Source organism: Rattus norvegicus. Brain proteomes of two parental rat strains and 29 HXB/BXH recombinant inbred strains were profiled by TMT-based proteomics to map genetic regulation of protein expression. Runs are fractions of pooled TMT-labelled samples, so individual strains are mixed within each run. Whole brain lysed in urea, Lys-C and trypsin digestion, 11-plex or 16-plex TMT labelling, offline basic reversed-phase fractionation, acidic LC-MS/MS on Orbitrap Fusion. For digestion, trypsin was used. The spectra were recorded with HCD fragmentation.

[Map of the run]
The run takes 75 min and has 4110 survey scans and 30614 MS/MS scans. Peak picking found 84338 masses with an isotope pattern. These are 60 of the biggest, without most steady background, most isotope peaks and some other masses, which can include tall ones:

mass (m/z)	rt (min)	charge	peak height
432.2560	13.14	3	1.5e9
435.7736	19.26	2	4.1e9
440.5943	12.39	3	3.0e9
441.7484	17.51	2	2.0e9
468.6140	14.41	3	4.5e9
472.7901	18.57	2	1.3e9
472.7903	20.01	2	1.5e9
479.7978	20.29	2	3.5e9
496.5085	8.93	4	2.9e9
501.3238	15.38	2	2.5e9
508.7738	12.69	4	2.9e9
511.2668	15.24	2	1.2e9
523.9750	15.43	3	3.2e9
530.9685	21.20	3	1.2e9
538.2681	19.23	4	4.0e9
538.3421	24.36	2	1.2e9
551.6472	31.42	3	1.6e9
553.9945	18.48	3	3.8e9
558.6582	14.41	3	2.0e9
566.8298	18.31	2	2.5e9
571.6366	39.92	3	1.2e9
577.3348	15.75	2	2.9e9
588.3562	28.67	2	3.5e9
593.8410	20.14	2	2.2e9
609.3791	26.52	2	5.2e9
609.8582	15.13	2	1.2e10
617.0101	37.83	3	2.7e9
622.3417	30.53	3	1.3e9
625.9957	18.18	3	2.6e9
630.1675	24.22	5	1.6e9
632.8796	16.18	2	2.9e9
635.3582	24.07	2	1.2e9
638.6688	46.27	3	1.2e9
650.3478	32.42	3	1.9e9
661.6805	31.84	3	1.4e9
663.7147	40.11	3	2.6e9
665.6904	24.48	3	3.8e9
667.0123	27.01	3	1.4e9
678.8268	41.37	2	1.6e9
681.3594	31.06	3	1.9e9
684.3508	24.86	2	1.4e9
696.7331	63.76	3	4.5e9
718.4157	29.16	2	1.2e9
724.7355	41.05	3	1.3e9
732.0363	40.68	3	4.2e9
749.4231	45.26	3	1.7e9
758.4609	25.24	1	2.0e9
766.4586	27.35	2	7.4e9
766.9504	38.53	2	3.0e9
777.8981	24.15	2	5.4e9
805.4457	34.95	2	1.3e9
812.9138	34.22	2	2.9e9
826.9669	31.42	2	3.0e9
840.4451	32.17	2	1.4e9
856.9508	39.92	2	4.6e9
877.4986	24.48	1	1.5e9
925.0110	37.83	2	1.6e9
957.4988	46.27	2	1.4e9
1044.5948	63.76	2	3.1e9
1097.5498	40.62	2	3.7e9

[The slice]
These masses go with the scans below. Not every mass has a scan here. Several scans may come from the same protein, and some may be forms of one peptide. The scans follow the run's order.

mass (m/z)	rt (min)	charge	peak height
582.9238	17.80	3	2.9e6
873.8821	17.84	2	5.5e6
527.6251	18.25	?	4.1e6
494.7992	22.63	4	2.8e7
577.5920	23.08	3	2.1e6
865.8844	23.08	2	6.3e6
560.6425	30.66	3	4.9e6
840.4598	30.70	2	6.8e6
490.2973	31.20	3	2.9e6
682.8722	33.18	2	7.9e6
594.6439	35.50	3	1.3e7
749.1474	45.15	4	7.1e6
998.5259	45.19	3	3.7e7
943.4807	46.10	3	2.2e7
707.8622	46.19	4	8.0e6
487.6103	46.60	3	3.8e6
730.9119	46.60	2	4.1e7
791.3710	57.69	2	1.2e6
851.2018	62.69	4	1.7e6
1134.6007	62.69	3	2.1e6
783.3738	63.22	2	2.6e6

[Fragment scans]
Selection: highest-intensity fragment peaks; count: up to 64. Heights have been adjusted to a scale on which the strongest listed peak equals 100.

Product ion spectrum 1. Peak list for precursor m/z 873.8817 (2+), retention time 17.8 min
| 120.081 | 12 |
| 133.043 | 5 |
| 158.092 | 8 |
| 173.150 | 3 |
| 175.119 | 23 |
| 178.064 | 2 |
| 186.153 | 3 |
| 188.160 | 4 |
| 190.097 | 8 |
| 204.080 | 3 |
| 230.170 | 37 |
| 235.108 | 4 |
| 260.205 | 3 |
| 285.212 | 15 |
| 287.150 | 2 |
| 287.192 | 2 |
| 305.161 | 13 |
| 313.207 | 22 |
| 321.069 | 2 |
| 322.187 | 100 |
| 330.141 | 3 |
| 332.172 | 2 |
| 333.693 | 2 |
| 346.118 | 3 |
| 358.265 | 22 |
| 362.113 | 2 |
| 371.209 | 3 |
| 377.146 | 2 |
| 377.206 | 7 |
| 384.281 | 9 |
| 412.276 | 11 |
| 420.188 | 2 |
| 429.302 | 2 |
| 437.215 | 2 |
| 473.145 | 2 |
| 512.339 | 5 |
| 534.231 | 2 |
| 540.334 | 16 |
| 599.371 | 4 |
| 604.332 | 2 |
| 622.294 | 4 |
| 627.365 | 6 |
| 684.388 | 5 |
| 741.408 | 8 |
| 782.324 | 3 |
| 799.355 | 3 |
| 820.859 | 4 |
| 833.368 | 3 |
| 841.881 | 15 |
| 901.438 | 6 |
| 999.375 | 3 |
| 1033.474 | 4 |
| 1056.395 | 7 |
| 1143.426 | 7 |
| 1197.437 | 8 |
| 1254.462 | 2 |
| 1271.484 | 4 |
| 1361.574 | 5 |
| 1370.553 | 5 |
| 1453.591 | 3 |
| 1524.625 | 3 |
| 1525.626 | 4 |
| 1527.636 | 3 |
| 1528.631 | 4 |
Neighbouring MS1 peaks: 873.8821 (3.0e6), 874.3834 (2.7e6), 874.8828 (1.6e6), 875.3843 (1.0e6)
First choice: [TMT6plex]-M[Oxidation]VQSGGC[Carbamidomethyl]C[Carbamidomethyl]ANDFR
Match probability: 0.99
Close rivals: none found
Protein: Calcium dependent secretion activator 2 (Cadps2, A0A8I6GDI0)
Assignments: 322.187 -> y2, 230.170 -> tag ion, 175.119 -> y1, 540.334 -> b3-CH4SO, 841.881 -> precursor-CH4SO(2+), 305.161 -> y2-NH3, 120.081 -> immonium F, 412.276 -> b2-CH4SO, 158.092 -> y1-NH3, 741.408 -> b6-CH4SO, 1143.426 -> y10, 377.206 -> b1, 1056.395 -> y9, 901.438 -> b7-CH4SO, 627.365 -> b4-CH4SO, 1361.574 -> b11-CH4SO, 133.043 -> immonium C(cam), 1370.553 -> y12, 684.388 -> b5-CH4SO, 1271.484 -> y11, 622.294 -> y5, 330.141 -> int(QSGG), 346.118 -> int(C[Carbamidomethyl]AN), 782.324 -> y6, 999.375 -> y8, 534.231 -> y4-NH3, 1254.462 -> y11-NH3, 420.188 -> y3-NH3, 362.113 -> int(SGGC[Carbamidomethyl]), 321.069 -> int(C[Carbamidomethyl]C[Carbamidomethyl]), 437.215 -> y3, 604.332 -> b3, 377.146 -> int(NDF)

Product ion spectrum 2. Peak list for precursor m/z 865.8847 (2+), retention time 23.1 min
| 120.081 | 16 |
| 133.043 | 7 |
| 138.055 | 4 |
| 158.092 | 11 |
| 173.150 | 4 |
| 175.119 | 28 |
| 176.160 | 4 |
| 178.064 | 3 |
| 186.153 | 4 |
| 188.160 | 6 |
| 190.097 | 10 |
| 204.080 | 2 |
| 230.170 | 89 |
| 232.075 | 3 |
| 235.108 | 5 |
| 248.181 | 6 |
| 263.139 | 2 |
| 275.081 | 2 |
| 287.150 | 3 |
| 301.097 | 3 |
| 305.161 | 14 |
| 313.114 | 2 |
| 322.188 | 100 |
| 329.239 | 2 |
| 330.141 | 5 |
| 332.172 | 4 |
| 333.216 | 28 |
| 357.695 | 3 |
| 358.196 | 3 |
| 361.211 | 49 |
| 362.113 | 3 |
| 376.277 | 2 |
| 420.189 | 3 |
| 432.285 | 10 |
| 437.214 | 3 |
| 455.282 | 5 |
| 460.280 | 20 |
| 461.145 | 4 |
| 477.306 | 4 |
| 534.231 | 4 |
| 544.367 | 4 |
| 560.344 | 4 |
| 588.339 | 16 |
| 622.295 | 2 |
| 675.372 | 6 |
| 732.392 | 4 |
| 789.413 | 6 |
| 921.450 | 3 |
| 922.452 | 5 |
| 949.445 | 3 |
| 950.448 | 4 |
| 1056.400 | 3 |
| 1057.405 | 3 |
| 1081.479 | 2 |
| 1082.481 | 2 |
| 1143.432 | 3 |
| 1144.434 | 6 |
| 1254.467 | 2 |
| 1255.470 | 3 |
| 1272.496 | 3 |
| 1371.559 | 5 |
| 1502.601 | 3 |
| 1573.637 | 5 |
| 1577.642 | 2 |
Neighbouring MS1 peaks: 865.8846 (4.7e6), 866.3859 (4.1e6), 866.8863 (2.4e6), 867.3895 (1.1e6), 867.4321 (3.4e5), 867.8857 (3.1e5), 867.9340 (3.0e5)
Against scan 1, the neutral mass is about 15.99 Da lighter. Recurring here: that scan's y1, y2, y3, y5, y9 and y10. Moved by the same mass: scan 1's b1 to 361.211, b3 to 588.339.
First choice: [TMT6plex]-MVQSGGC[Carbamidomethyl]C[Carbamidomethyl]ANDFR
Match probability: 0.99
Close rivals: none found
Protein: Calcium dependent secretion activator 2 (Cadps2, A0A8I6GDI0)
Assignments: 322.188 -> y2, 230.170 -> tag ion, 361.211 -> b1, 175.119 -> y1, 333.216 -> a1, 460.280 -> b2, 120.081 -> immonium F, 588.339 -> b3, 305.161 -> y2-NH3, 158.092 -> y1-NH3, 432.285 -> a2, 133.043 -> immonium C(cam), 675.372 -> b4, 789.413 -> b6, 330.141 -> int(QSGG), 560.344 -> a3, 732.392 -> b5, 534.231 -> y4-NH3, 461.145 -> int(C[Carbamidomethyl]AND), 950.448 -> b7+i, 1057.405 -> y9+i, 949.445 -> b7, 921.450 -> a7, 1056.400 -> y9, 362.113 -> int(SGGC[Carbamidomethyl]), 232.075 -> int(C[Carbamidomethyl]A), 1255.470 -> y11-NH3+i, 437.214 -> y3, 420.189 -> y3-NH3, 1143.432 -> y10, 204.080 -> int(C[Carbamidomethyl]A-CO), 622.295 -> y5, 1254.467 -> y11-NH3, 275.081 -> int(GGC[Carbamidomethyl])

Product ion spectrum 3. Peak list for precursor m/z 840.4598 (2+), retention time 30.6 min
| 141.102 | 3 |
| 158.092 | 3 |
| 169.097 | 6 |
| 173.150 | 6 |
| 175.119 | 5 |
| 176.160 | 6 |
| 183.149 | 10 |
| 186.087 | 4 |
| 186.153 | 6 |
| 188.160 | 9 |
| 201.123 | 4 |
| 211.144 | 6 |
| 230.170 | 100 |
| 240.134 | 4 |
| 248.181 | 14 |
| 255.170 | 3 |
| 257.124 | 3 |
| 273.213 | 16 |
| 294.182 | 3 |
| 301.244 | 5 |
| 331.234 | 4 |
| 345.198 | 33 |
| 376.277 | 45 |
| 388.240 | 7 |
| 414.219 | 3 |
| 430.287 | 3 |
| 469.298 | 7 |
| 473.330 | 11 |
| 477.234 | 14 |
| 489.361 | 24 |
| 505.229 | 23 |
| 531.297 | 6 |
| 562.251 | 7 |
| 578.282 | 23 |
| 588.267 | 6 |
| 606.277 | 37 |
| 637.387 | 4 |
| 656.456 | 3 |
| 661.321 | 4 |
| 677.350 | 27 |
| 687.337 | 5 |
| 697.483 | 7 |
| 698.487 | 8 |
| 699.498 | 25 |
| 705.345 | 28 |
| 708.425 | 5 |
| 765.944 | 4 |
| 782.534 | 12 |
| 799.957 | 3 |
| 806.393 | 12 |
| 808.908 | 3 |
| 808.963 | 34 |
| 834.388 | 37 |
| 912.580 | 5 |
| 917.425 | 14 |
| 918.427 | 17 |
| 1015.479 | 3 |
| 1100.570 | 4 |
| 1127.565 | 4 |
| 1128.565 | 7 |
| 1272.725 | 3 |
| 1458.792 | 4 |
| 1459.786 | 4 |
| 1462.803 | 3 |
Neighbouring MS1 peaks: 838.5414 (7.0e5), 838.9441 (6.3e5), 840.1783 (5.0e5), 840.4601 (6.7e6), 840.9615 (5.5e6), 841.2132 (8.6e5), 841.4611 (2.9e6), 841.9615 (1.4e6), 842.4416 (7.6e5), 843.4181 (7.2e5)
First choice: [TMT6plex]-DC[Carbamidomethyl]TVEM[Oxidation]PILK[TMT6plex]
Match probability: 0.99
Close rivals: none found
Protein: C-terminal-binding protein 1 (Ctbp1, Q9Z2F5) (or a close relative)
Assignments: 230.170 -> tag ion, 376.277 -> y1, 606.277 -> b3, 834.388 -> b5, 345.198 -> b1, 705.345 -> b4, 677.350 -> a4, 699.498 -> y4, 489.361 -> y2, 578.282 -> a3, 505.229 -> b2, 477.234 -> a2, 917.425 -> b6-CH4SO, 806.393 -> a5, 782.534 -> y5-CH4SO, 588.267 -> b3-H2O, 687.337 -> b4-H2O, 1127.565 -> b8-CH4SO

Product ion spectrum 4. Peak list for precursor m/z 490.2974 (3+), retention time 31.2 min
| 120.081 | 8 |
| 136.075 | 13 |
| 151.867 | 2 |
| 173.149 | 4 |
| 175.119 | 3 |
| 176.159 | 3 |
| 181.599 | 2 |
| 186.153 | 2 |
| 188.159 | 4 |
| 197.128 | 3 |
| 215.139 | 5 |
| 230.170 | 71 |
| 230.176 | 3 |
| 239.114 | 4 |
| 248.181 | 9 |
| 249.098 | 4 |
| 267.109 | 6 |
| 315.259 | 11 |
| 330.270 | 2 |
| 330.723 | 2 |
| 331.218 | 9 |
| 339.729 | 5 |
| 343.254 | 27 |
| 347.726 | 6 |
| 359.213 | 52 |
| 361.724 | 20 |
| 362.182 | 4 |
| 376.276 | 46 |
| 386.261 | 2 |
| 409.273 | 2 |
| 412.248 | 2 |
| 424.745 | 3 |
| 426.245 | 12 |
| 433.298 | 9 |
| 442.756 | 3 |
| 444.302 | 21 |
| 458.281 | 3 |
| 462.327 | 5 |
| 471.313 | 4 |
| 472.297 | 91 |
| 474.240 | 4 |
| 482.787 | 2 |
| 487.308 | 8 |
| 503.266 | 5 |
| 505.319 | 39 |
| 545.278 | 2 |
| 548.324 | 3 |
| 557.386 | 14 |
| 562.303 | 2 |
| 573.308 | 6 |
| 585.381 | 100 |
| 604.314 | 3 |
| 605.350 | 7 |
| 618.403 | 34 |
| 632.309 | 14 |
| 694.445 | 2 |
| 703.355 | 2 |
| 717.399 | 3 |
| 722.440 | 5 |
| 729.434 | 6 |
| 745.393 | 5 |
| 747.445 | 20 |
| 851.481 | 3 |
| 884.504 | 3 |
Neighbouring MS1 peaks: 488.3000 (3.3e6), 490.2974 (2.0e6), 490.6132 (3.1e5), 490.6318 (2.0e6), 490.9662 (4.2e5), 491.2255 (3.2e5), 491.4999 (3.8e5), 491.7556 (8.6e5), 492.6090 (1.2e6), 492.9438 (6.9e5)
First choice: [TMT6plex]-EIIHELEK[TMT6plex]
Match probability: 0.99
Close rivals: none found
Protein: BAR/IMD domain-containing adapter protein 2-like 1 (Baiap2l1, Q3KR97)
Assignments: 585.381 -> b3, 472.297 -> b2, 230.170 -> tag ion, 359.213 -> b1, 376.276 -> y1, 505.319 -> y2, 618.403 -> y3, 444.302 -> a2, 747.445 -> y4, 361.724 -> b4(2+), 557.386 -> a3, 426.245 -> b5(2+), 331.218 -> a1, 487.308 -> y2-H2O, 729.434 -> y4-H2O, 267.109 -> int(HE), 722.440 -> b4, 249.098 -> int(HE-H2O), 239.114 -> int(HE-CO), 442.756 -> y5(2+), 884.504 -> y5, 851.481 -> b5, 694.445 -> a4, 482.787 -> b6(2+)

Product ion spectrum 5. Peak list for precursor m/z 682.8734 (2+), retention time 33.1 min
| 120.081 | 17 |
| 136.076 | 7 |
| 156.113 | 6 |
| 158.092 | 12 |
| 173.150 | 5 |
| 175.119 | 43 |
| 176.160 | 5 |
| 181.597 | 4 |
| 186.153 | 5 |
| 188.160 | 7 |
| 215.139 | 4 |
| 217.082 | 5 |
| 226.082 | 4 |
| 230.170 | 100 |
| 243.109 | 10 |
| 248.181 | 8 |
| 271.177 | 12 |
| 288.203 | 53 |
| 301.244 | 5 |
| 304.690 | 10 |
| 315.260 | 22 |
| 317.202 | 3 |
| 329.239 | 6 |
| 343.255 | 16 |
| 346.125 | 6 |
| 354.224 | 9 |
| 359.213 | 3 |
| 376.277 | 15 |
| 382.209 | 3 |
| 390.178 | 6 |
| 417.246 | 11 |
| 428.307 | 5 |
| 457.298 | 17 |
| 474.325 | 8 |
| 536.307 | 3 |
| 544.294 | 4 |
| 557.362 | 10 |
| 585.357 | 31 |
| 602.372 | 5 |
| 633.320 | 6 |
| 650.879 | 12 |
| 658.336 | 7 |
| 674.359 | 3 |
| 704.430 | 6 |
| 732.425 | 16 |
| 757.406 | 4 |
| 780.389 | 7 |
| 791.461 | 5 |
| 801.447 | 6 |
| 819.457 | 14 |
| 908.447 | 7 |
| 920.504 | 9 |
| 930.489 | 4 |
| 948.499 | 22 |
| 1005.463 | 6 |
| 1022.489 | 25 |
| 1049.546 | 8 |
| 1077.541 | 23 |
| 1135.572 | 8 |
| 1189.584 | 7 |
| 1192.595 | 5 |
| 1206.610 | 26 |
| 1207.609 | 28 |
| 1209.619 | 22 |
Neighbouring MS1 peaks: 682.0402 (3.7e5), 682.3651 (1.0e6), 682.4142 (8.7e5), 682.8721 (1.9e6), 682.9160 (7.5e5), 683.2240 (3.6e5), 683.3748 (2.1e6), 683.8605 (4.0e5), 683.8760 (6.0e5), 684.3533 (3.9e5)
First choice: [TMT6plex]-INQFSEEIR
Match probability: 0.99
Close rivals: none found
Protein: Intraflagellar transport 74 homolog (Chlamydomonas) (Ift74, F7FIM8)
Assignments: 230.170 -> tag ion, 288.203 -> y2, 175.119 -> y1, 585.357 -> b3, 1022.489 -> y8, 1077.541 -> b7, 315.260 -> a1, 948.499 -> b6, 457.298 -> b2, 120.081 -> immonium F, 732.425 -> b4, 343.255 -> b1, 819.457 -> b5, 158.092 -> y1-NH3, 271.177 -> y2-NH3, 417.246 -> y3, 557.362 -> a3, 243.109 -> int(NQ), 920.504 -> a6, 1049.546 -> a7, 780.389 -> y6, 908.447 -> y7, 704.430 -> a4, 390.178 -> int(NQF), 346.125 -> int(SEE), 801.447 -> b5-H2O, 1005.463 -> y8-NH3, 633.320 -> y5, 217.082 -> int(SE), 791.461 -> a5, 930.489 -> b6-H2O, 674.359 -> precursor-NH3(2+)

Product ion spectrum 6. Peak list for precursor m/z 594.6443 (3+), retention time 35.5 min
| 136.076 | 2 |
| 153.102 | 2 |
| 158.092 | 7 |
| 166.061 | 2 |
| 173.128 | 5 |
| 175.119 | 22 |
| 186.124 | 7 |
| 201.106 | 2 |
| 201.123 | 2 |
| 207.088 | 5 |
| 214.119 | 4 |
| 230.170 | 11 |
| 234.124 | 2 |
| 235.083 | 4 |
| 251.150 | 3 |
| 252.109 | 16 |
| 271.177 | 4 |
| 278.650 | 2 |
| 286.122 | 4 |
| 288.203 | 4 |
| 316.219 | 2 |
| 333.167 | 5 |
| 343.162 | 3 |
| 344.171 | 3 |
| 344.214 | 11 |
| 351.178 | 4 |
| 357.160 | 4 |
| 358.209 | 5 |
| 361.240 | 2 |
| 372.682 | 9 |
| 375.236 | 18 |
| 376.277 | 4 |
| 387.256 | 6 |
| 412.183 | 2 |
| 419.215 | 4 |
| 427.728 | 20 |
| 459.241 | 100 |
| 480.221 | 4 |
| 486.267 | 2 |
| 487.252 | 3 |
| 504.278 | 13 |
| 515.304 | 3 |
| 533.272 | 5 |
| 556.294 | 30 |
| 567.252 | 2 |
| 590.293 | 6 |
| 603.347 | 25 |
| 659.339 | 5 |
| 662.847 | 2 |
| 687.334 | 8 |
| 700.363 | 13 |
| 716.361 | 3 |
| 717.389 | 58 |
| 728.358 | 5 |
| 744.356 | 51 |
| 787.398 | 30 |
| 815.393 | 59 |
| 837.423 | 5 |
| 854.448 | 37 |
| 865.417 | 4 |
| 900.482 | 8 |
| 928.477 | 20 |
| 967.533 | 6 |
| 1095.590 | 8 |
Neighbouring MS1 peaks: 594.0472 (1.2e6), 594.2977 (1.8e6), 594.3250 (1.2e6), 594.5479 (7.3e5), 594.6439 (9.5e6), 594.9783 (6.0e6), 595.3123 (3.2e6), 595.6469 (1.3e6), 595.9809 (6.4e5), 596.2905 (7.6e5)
First choice: [TMT6plex]-NDPMGAIHNVESLR
Match probability: 0.99
Close rivals: none found
Protein: Mitochondrial chaperone BCS1 (Bcs1l, A6JVV4)
Assignments: 459.241 -> b2, 815.393 -> b6, 717.389 -> y6, 744.356 -> b5, 854.448 -> y7, 787.398 -> a6, 556.294 -> b3, 603.347 -> y5, 175.119 -> y1, 427.728 -> y7(2+), 928.477 -> b7, 375.236 -> y3, 252.109 -> int(HN), 504.278 -> y4, 700.363 -> y6-NH3, 344.214 -> b1, 230.170 -> tag ion, 687.334 -> b4, 900.482 -> a7, 1095.590 -> y10, 158.092 -> y1-NH3, 186.124 -> int(NV-CO), 590.293 -> b9(2+), 967.533 -> y8, 837.423 -> y7-NH3, 659.339 -> a4, 533.272 -> b8(2+), 173.128 -> int(SL-CO), 358.209 -> y3-NH3, 288.203 -> y2, 286.122 -> int(PMG), 480.221 -> int(HNVE), 357.160 -> int(PMGA), 214.119 -> int(NV), 271.177 -> y2-NH3, 351.178 -> int(HNV), 419.215 -> y7-NH3(2+), 716.361 -> a5, 251.150 -> int(IH), 343.162 -> int(NVE), 487.252 -> y4-NH3, 316.219 -> a1, 201.123 -> int(SL), 486.267 -> y4-H2O

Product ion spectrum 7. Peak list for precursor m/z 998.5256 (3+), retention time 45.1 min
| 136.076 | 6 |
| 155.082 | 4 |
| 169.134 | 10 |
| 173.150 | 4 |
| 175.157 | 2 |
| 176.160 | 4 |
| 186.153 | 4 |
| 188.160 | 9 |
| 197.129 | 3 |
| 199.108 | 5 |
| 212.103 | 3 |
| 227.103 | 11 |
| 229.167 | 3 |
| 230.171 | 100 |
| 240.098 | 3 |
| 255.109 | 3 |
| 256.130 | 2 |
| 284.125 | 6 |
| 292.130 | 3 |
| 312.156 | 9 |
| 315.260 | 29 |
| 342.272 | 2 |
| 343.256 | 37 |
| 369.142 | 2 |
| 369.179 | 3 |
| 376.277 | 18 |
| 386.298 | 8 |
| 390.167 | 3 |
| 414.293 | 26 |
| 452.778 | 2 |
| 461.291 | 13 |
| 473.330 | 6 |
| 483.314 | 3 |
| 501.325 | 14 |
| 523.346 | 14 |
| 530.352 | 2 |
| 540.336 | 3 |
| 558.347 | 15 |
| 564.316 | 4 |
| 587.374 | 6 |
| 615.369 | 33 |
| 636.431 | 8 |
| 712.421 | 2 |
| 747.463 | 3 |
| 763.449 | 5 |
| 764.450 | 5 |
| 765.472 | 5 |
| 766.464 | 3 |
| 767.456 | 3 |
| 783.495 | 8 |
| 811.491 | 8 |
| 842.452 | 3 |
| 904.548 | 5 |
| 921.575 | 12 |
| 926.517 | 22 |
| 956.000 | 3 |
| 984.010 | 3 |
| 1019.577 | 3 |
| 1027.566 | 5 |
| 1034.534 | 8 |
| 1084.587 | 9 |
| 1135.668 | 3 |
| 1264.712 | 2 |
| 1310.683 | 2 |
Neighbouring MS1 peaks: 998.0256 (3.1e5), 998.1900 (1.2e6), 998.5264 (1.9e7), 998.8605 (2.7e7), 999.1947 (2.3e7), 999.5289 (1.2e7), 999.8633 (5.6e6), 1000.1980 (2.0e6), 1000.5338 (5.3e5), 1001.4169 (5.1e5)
First choice: [TMT6plex]-LASGGPVDTGPEYQQEVDRELFK[TMT6plex]
Match probability: 0.99
Close rivals: none found
Protein: ATP synthase peripheral stalk subunit F6, mitochondrial (Atp5pf, P21571)
Assignments: 230.171 -> tag ion, 343.256 -> b1, 615.369 -> b5, 315.260 -> a1, 414.293 -> b2, 926.517 -> b8, 376.277 -> y1, 558.347 -> b4, 501.325 -> b3, 523.346 -> y2, 461.291 -> y5(2+), 921.575 -> y5, 227.103 -> int(PE), 169.134 -> int(PV-CO), 312.156 -> int(PVD), 1084.587 -> b10, 811.491 -> b7, 783.495 -> a7, 636.431 -> y3, 1034.534 -> y15(2+), 386.298 -> a2, 587.374 -> a5, 473.330 -> a3, 284.125 -> int(GPE), 136.076 -> immonium Y, 765.472 -> y4, 1027.566 -> b9, 904.548 -> y5-NH3, 199.108 -> int(PE-CO), 155.082 -> int(GP), 1019.577 -> y6-NH3, 842.452 -> y11(2+), 369.179 -> int(GPVD), 390.167 -> int(PEY), 292.130 -> int(YQ), 1135.668 -> y7, 483.314 -> b3-H2O, 197.129 -> int(PV), 984.010 -> y14(2+), 747.463 -> y4-H2O, 540.336 -> b4-H2O, 212.103 -> int(GGP), 256.130 -> int(TGP), 1264.712 -> y8, 712.421 -> b6, 452.778 -> y5-NH3(2+), 1310.683 -> b12, 530.352 -> a4

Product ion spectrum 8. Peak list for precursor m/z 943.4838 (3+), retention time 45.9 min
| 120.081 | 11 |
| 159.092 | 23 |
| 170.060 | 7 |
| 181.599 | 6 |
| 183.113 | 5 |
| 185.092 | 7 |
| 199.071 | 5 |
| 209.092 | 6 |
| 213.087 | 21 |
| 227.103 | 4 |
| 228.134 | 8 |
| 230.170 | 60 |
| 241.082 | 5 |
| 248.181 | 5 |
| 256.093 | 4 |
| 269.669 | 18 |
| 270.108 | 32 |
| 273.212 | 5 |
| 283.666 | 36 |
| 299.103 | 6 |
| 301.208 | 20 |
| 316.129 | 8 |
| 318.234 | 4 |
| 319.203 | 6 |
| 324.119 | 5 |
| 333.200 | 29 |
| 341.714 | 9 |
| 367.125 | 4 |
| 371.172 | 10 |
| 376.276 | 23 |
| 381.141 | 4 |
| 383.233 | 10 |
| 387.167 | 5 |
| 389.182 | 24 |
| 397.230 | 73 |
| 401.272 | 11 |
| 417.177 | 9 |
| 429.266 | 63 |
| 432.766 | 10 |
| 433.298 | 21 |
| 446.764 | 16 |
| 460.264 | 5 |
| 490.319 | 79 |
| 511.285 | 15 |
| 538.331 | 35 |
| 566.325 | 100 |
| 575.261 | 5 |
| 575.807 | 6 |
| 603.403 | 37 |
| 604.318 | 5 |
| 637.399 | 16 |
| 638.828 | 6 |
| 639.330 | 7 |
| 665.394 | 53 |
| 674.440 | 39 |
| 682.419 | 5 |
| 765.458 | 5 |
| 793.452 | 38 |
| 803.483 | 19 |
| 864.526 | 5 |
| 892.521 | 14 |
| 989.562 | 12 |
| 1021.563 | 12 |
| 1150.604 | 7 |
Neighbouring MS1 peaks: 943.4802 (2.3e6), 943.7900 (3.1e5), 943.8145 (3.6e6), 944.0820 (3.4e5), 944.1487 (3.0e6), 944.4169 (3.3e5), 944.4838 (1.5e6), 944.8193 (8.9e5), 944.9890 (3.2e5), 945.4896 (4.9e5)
First choice: [TMT6plex]-AQHVQVEEGSEPDGFWEALGGK[TMT6plex]
Match probability: 0.99
Close rivals: none found
Protein: Gelsolin (Gsn, Q68FP1)
Assignments: 566.325 -> b3, 490.319 -> y3, 397.230 -> b5(2+), 429.266 -> b2, 230.170 -> tag ion, 665.394 -> b4, 674.440 -> y5, 793.452 -> b5, 603.403 -> y4, 283.666 -> b3(2+), 538.331 -> a3, 270.108 -> int(PDG), 333.200 -> b4(2+), 159.092 -> immonium W, 376.276 -> y1, 213.087 -> int(PD), 433.298 -> y2, 301.208 -> b1, 803.483 -> y6, 446.764 -> b6(2+), 637.399 -> a4, 511.285 -> b7(2+), 892.521 -> b6, 1021.563 -> b7, 989.562 -> y7, 401.272 -> a2, 120.081 -> immonium F, 417.177 -> int(PDGF), 228.134 -> int(VQ), 316.129 -> int(WE), 1150.604 -> b8, 639.330 -> b10-H2O(2+)+i, 185.092 -> int(PD-CO), 575.807 -> b8(2+), 209.092 -> int(EP-H2O), 638.828 -> b10-H2O(2+), 273.212 -> a1, 765.458 -> a5, 604.318 -> b9(2+), 864.526 -> a6, 387.167 -> int(WEA), 227.103 -> int(EP)

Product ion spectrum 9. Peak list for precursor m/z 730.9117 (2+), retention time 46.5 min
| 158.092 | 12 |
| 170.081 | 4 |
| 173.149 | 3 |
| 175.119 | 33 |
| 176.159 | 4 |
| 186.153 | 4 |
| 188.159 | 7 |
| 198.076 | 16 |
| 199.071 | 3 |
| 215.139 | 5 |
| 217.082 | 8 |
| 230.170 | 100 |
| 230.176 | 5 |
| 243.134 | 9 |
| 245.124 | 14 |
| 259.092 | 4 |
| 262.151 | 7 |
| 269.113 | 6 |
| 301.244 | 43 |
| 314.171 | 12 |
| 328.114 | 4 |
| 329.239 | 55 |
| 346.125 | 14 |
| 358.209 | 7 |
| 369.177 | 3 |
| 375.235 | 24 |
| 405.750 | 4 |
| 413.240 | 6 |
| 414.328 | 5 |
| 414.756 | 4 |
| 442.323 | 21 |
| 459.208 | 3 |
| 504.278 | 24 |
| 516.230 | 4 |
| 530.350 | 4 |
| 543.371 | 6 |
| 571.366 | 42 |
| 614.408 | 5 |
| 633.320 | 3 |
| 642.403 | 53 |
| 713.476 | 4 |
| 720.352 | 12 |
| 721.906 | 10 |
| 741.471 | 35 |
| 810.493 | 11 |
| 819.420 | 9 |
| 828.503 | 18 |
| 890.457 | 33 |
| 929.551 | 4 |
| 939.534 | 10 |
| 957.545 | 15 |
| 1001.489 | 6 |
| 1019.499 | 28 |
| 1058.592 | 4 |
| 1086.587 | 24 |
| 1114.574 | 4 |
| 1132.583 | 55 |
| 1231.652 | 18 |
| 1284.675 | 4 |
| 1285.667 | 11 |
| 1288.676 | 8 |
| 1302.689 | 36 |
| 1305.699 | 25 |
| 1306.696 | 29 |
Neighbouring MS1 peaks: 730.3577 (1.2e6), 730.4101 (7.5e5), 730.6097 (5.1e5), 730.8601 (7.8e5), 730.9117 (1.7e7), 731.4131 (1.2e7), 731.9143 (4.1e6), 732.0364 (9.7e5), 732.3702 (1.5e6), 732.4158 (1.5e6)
First choice: [TMT6plex]-VIEAVSEELSR
Match probability: 0.99
Close rivals: none found
Protein: Exocyst complex component 2 (Exoc2, O54921)
Assignments: 230.170 -> tag ion, 1132.583 -> y10, 329.239 -> b1, 642.403 -> b4, 301.244 -> a1, 571.366 -> b3, 741.471 -> b5, 175.119 -> y1, 890.457 -> y8, 1019.499 -> y9, 504.278 -> y4, 375.235 -> y3, 1086.587 -> b8, 442.323 -> b2, 828.503 -> b6, 957.545 -> b7, 245.124 -> y2-NH3, 346.125 -> int(SEE), 158.092 -> y1-NH3, 720.352 -> y6, 314.171 -> int(IEA), 810.493 -> b6-H2O, 939.534 -> b7-H2O, 721.906 -> precursor-H2O(2+), 819.420 -> y7, 243.134 -> int(IE), 217.082 -> int(SE), 262.151 -> y2, 358.209 -> y3-NH3, 1001.489 -> y9-H2O, 543.371 -> a3, 413.240 -> int(IEAV), 215.139 -> int(IE-CO), 614.408 -> a4, 414.328 -> a2, 328.114 -> int(SEE-H2O), 259.092 -> int(EE), 713.476 -> a5, 1114.574 -> y10-H2O, 929.551 -> a7, 1058.592 -> a8, 633.320 -> y5, 459.208 -> int(SEEL), 199.071 -> int(SE-H2O)

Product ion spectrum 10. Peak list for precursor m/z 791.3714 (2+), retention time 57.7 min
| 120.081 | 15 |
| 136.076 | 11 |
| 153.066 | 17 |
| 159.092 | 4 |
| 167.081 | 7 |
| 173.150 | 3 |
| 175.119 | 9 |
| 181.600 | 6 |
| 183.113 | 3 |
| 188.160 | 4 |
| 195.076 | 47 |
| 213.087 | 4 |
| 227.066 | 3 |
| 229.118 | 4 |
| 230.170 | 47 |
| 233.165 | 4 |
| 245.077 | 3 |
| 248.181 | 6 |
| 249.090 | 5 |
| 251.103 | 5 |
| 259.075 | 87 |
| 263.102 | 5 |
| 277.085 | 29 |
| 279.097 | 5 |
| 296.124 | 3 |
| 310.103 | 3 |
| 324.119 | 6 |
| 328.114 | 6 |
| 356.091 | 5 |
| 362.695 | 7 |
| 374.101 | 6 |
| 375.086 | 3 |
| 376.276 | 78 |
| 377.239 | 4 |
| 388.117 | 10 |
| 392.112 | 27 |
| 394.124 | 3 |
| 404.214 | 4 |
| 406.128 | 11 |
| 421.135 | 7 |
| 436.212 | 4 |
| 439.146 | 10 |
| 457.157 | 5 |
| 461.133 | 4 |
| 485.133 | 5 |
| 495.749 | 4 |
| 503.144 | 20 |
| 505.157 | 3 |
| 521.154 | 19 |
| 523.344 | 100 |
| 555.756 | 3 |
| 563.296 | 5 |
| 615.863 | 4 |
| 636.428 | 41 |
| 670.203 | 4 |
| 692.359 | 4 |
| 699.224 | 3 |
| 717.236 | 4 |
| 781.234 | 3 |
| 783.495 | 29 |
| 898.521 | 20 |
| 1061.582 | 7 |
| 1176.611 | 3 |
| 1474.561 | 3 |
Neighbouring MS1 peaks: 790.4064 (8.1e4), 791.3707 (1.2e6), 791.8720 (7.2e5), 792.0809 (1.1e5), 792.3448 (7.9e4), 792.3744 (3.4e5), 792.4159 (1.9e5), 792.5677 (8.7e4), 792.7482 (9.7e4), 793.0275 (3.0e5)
First choice: [Acetyl]-SM[Oxidation]EDYDFLFK[TMT6plex]
Match probability: 0.99
Close rivals: none found
Protein: Ras-related protein Rab-30 (Rab30, A6I665)
Assignments: 523.344 -> y2, 259.075 -> b2-H2O, 376.276 -> y1, 230.170 -> tag ion, 636.428 -> y3, 277.085 -> b2, 783.495 -> y4, 392.112 -> int(M[Oxidation]ED), 898.521 -> y5, 503.144 -> b4-H2O, 521.154 -> b4, 120.081 -> immonium F, 136.076 -> immonium Y, 406.128 -> b3, 388.117 -> b3-H2O, 1061.582 -> y6, 374.101 -> int(M[Oxidation]ED-H2O), 279.097 -> int(DY), 251.103 -> int(DY-CO), 249.090 -> a2, 457.157 -> b4-CH4SO, 263.102 -> int(DF), 213.087 -> b2-CH4SO, 394.124 -> int(DYD), 245.077 -> int(ED), 781.234 -> b6-H2O, 1176.611 -> y7, 227.066 -> int(ED-H2O)

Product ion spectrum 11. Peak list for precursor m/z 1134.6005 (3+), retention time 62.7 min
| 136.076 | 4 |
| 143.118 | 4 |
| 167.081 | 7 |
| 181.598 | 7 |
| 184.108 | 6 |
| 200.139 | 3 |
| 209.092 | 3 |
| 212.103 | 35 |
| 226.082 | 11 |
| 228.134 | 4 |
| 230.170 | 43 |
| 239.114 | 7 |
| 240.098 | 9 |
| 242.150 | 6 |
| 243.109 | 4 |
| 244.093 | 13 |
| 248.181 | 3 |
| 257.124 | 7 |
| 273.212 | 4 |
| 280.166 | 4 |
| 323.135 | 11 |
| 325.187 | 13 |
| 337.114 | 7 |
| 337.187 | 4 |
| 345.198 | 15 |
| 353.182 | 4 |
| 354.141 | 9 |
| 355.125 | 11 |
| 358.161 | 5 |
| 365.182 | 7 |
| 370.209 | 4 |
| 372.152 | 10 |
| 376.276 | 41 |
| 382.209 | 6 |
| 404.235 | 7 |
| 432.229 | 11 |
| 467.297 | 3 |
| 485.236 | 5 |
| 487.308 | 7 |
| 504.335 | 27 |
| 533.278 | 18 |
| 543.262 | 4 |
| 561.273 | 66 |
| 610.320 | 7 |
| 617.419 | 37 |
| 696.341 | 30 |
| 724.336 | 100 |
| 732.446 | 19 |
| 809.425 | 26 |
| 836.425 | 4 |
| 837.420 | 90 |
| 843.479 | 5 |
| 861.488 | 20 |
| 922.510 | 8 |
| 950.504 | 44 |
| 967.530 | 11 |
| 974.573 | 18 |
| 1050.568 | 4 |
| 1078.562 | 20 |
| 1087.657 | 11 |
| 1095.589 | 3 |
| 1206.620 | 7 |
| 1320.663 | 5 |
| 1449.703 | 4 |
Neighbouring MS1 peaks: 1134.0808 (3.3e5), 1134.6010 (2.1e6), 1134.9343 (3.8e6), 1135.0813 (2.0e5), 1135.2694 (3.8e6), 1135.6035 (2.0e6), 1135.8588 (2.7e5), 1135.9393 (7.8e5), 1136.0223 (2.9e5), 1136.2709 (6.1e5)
First choice: [TMT6plex]-DSEYLLQQNEPNLGLDQQLLEDLQK[TMT6plex]
Match probability: 0.99
Close rivals: none found
Protein: ATP-dependent DNA/RNA helicase DHX36 (Dhx36, D4A2Z8)
Assignments: 724.336 -> b4, 837.420 -> b5, 561.273 -> b3, 950.504 -> b6, 230.170 -> tag ion, 376.276 -> y1, 617.419 -> y3, 212.103 -> int(PN), 696.341 -> a4, 504.335 -> y2, 809.425 -> a5, 1078.562 -> b7, 861.488 -> y5, 732.446 -> y4, 974.573 -> y6, 533.278 -> a3, 345.198 -> b1, 325.187 -> int(PNL), 244.093 -> int(NE), 432.229 -> b2, 226.082 -> int(NE-H2O), 1087.657 -> y7, 372.152 -> int(QNE), 354.141 -> int(QNE-H2O), 922.510 -> a6, 487.308 -> y2-NH3, 404.235 -> a2, 610.320 -> int(PNLGLD), 1206.620 -> b8, 257.124 -> int(QQ), 184.108 -> int(PN-CO), 242.150 -> int(LQ), 382.209 -> int(PNLG), 358.161 -> int(LED), 843.479 -> y5-H2O, 485.236 -> int(LDQQ), 1320.663 -> b9, 243.109 -> int(QN), 1050.568 -> a7, 370.209 -> int(LQQ), 1449.703 -> b10, 543.262 -> b3-H2O, 136.076 -> immonium Y, 228.134 -> int(NL), 200.139 -> int(NL-CO)

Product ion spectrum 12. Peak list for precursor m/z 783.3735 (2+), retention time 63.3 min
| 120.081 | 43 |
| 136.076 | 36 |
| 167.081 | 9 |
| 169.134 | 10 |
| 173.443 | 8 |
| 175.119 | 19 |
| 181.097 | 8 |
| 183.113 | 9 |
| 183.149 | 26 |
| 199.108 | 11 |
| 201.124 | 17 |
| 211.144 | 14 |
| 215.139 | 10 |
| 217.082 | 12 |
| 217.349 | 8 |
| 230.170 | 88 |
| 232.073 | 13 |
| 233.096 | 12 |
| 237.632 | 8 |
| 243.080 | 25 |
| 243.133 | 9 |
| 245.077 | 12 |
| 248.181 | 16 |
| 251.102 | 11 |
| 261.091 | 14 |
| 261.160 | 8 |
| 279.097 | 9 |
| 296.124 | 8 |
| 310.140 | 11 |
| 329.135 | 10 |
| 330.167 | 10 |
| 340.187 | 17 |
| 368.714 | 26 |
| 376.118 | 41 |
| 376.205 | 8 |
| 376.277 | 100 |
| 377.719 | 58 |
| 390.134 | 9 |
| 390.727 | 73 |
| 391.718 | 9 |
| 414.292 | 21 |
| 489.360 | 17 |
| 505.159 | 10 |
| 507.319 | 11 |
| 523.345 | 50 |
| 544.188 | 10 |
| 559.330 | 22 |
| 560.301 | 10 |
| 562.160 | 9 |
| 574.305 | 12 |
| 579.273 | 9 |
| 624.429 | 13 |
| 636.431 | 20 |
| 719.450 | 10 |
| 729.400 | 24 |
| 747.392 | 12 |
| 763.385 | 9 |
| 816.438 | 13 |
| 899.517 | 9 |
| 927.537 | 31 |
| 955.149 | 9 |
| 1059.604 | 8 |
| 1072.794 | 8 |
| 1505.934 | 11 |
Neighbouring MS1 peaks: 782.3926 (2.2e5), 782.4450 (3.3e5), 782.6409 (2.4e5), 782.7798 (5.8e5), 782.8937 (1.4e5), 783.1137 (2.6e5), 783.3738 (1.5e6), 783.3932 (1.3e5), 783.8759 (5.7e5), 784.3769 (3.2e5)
Relative to scan 10, this peptide measures about 16.00 Da lighter. The peaks in common include scan 10's y1, y2 and y3. Shifted by that mass: that scan's b2 to 261.091, b3 to 390.134, b4 to 505.159.
First choice: [Acetyl]-SMEDYDFLFK[TMT6plex]
Match probability: 0.99
Close rivals: none found
Protein: Ras-related protein Rab-30 (Rab30, A6I665)
Assignments: 376.277 -> y1, 230.170 -> tag ion, 523.345 -> y2, 120.081 -> immonium F, 376.118 -> int(MED), 136.076 -> immonium Y, 243.080 -> b2-H2O, 636.431 -> y3, 261.091 -> b2, 233.096 -> a2, 505.159 -> b4, 390.134 -> b3

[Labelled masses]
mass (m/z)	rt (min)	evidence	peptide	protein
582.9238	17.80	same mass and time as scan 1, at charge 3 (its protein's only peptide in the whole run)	[TMT6plex]-M[Oxidation]VQSGGC[Carbamidomethyl]C[Carbamidomethyl]ANDFR	Cadps2 (rests on one peptide)
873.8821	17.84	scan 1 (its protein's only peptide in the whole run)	[TMT6plex]-M[Oxidation]VQSGGC[Carbamidomethyl]C[Carbamidomethyl]ANDFR	Cadps2 (rests on one peptide)
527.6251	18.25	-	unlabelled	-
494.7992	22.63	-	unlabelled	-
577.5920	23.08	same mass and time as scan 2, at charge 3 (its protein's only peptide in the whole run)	[TMT6plex]-MVQSGGC[Carbamidomethyl]C[Carbamidomethyl]ANDFR	Cadps2 (rests on one peptide)
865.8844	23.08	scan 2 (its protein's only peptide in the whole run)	[TMT6plex]-MVQSGGC[Carbamidomethyl]C[Carbamidomethyl]ANDFR	Cadps2 (rests on one peptide)
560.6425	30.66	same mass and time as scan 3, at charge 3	[TMT6plex]-DC[Carbamidomethyl]TVEM[Oxidation]PILK[TMT6plex]	Ctbp1 (or a close relative)
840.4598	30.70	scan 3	[TMT6plex]-DC[Carbamidomethyl]TVEM[Oxidation]PILK[TMT6plex]	Ctbp1 (or a close relative)
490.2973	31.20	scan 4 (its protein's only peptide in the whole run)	[TMT6plex]-EIIHELEK[TMT6plex]	Baiap2l1 (rests on one peptide)
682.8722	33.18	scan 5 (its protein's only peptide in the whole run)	[TMT6plex]-INQFSEEIR	Ift74 (rests on one peptide)
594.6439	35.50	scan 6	[TMT6plex]-NDPMGAIHNVESLR	Bcs1l
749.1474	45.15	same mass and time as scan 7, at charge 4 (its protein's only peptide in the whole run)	[TMT6plex]-LASGGPVDTGPEYQQEVDRELFK[TMT6plex]	Atp5pf (rests on one peptide)
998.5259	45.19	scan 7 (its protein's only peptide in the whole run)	[TMT6plex]-LASGGPVDTGPEYQQEVDRELFK[TMT6plex]	Atp5pf (rests on one peptide)
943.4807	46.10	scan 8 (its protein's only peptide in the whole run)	[TMT6plex]-AQHVQVEEGSEPDGFWEALGGK[TMT6plex]	Gsn (rests on one peptide)
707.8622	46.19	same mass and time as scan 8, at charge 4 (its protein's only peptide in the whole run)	[TMT6plex]-AQHVQVEEGSEPDGFWEALGGK[TMT6plex]	Gsn (rests on one peptide)
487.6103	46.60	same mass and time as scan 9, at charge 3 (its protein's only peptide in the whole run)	[TMT6plex]-VIEAVSEELSR	Exoc2 (rests on one peptide)
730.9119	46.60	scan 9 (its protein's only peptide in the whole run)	[TMT6plex]-VIEAVSEELSR	Exoc2 (rests on one peptide)
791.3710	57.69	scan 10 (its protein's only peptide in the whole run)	[Acetyl]-SM[Oxidation]EDYDFLFK[TMT6plex]	Rab30 (rests on one peptide)
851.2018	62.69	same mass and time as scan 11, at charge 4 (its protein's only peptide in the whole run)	[TMT6plex]-DSEYLLQQNEPNLGLDQQLLEDLQK[TMT6plex]	Dhx36 (rests on one peptide)
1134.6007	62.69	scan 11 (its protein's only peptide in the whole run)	[TMT6plex]-DSEYLLQQNEPNLGLDQQLLEDLQK[TMT6plex]	Dhx36 (rests on one peptide)
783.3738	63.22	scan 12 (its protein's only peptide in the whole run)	[Acetyl]-SMEDYDFLFK[TMT6plex]	Rab30 (rests on one peptide)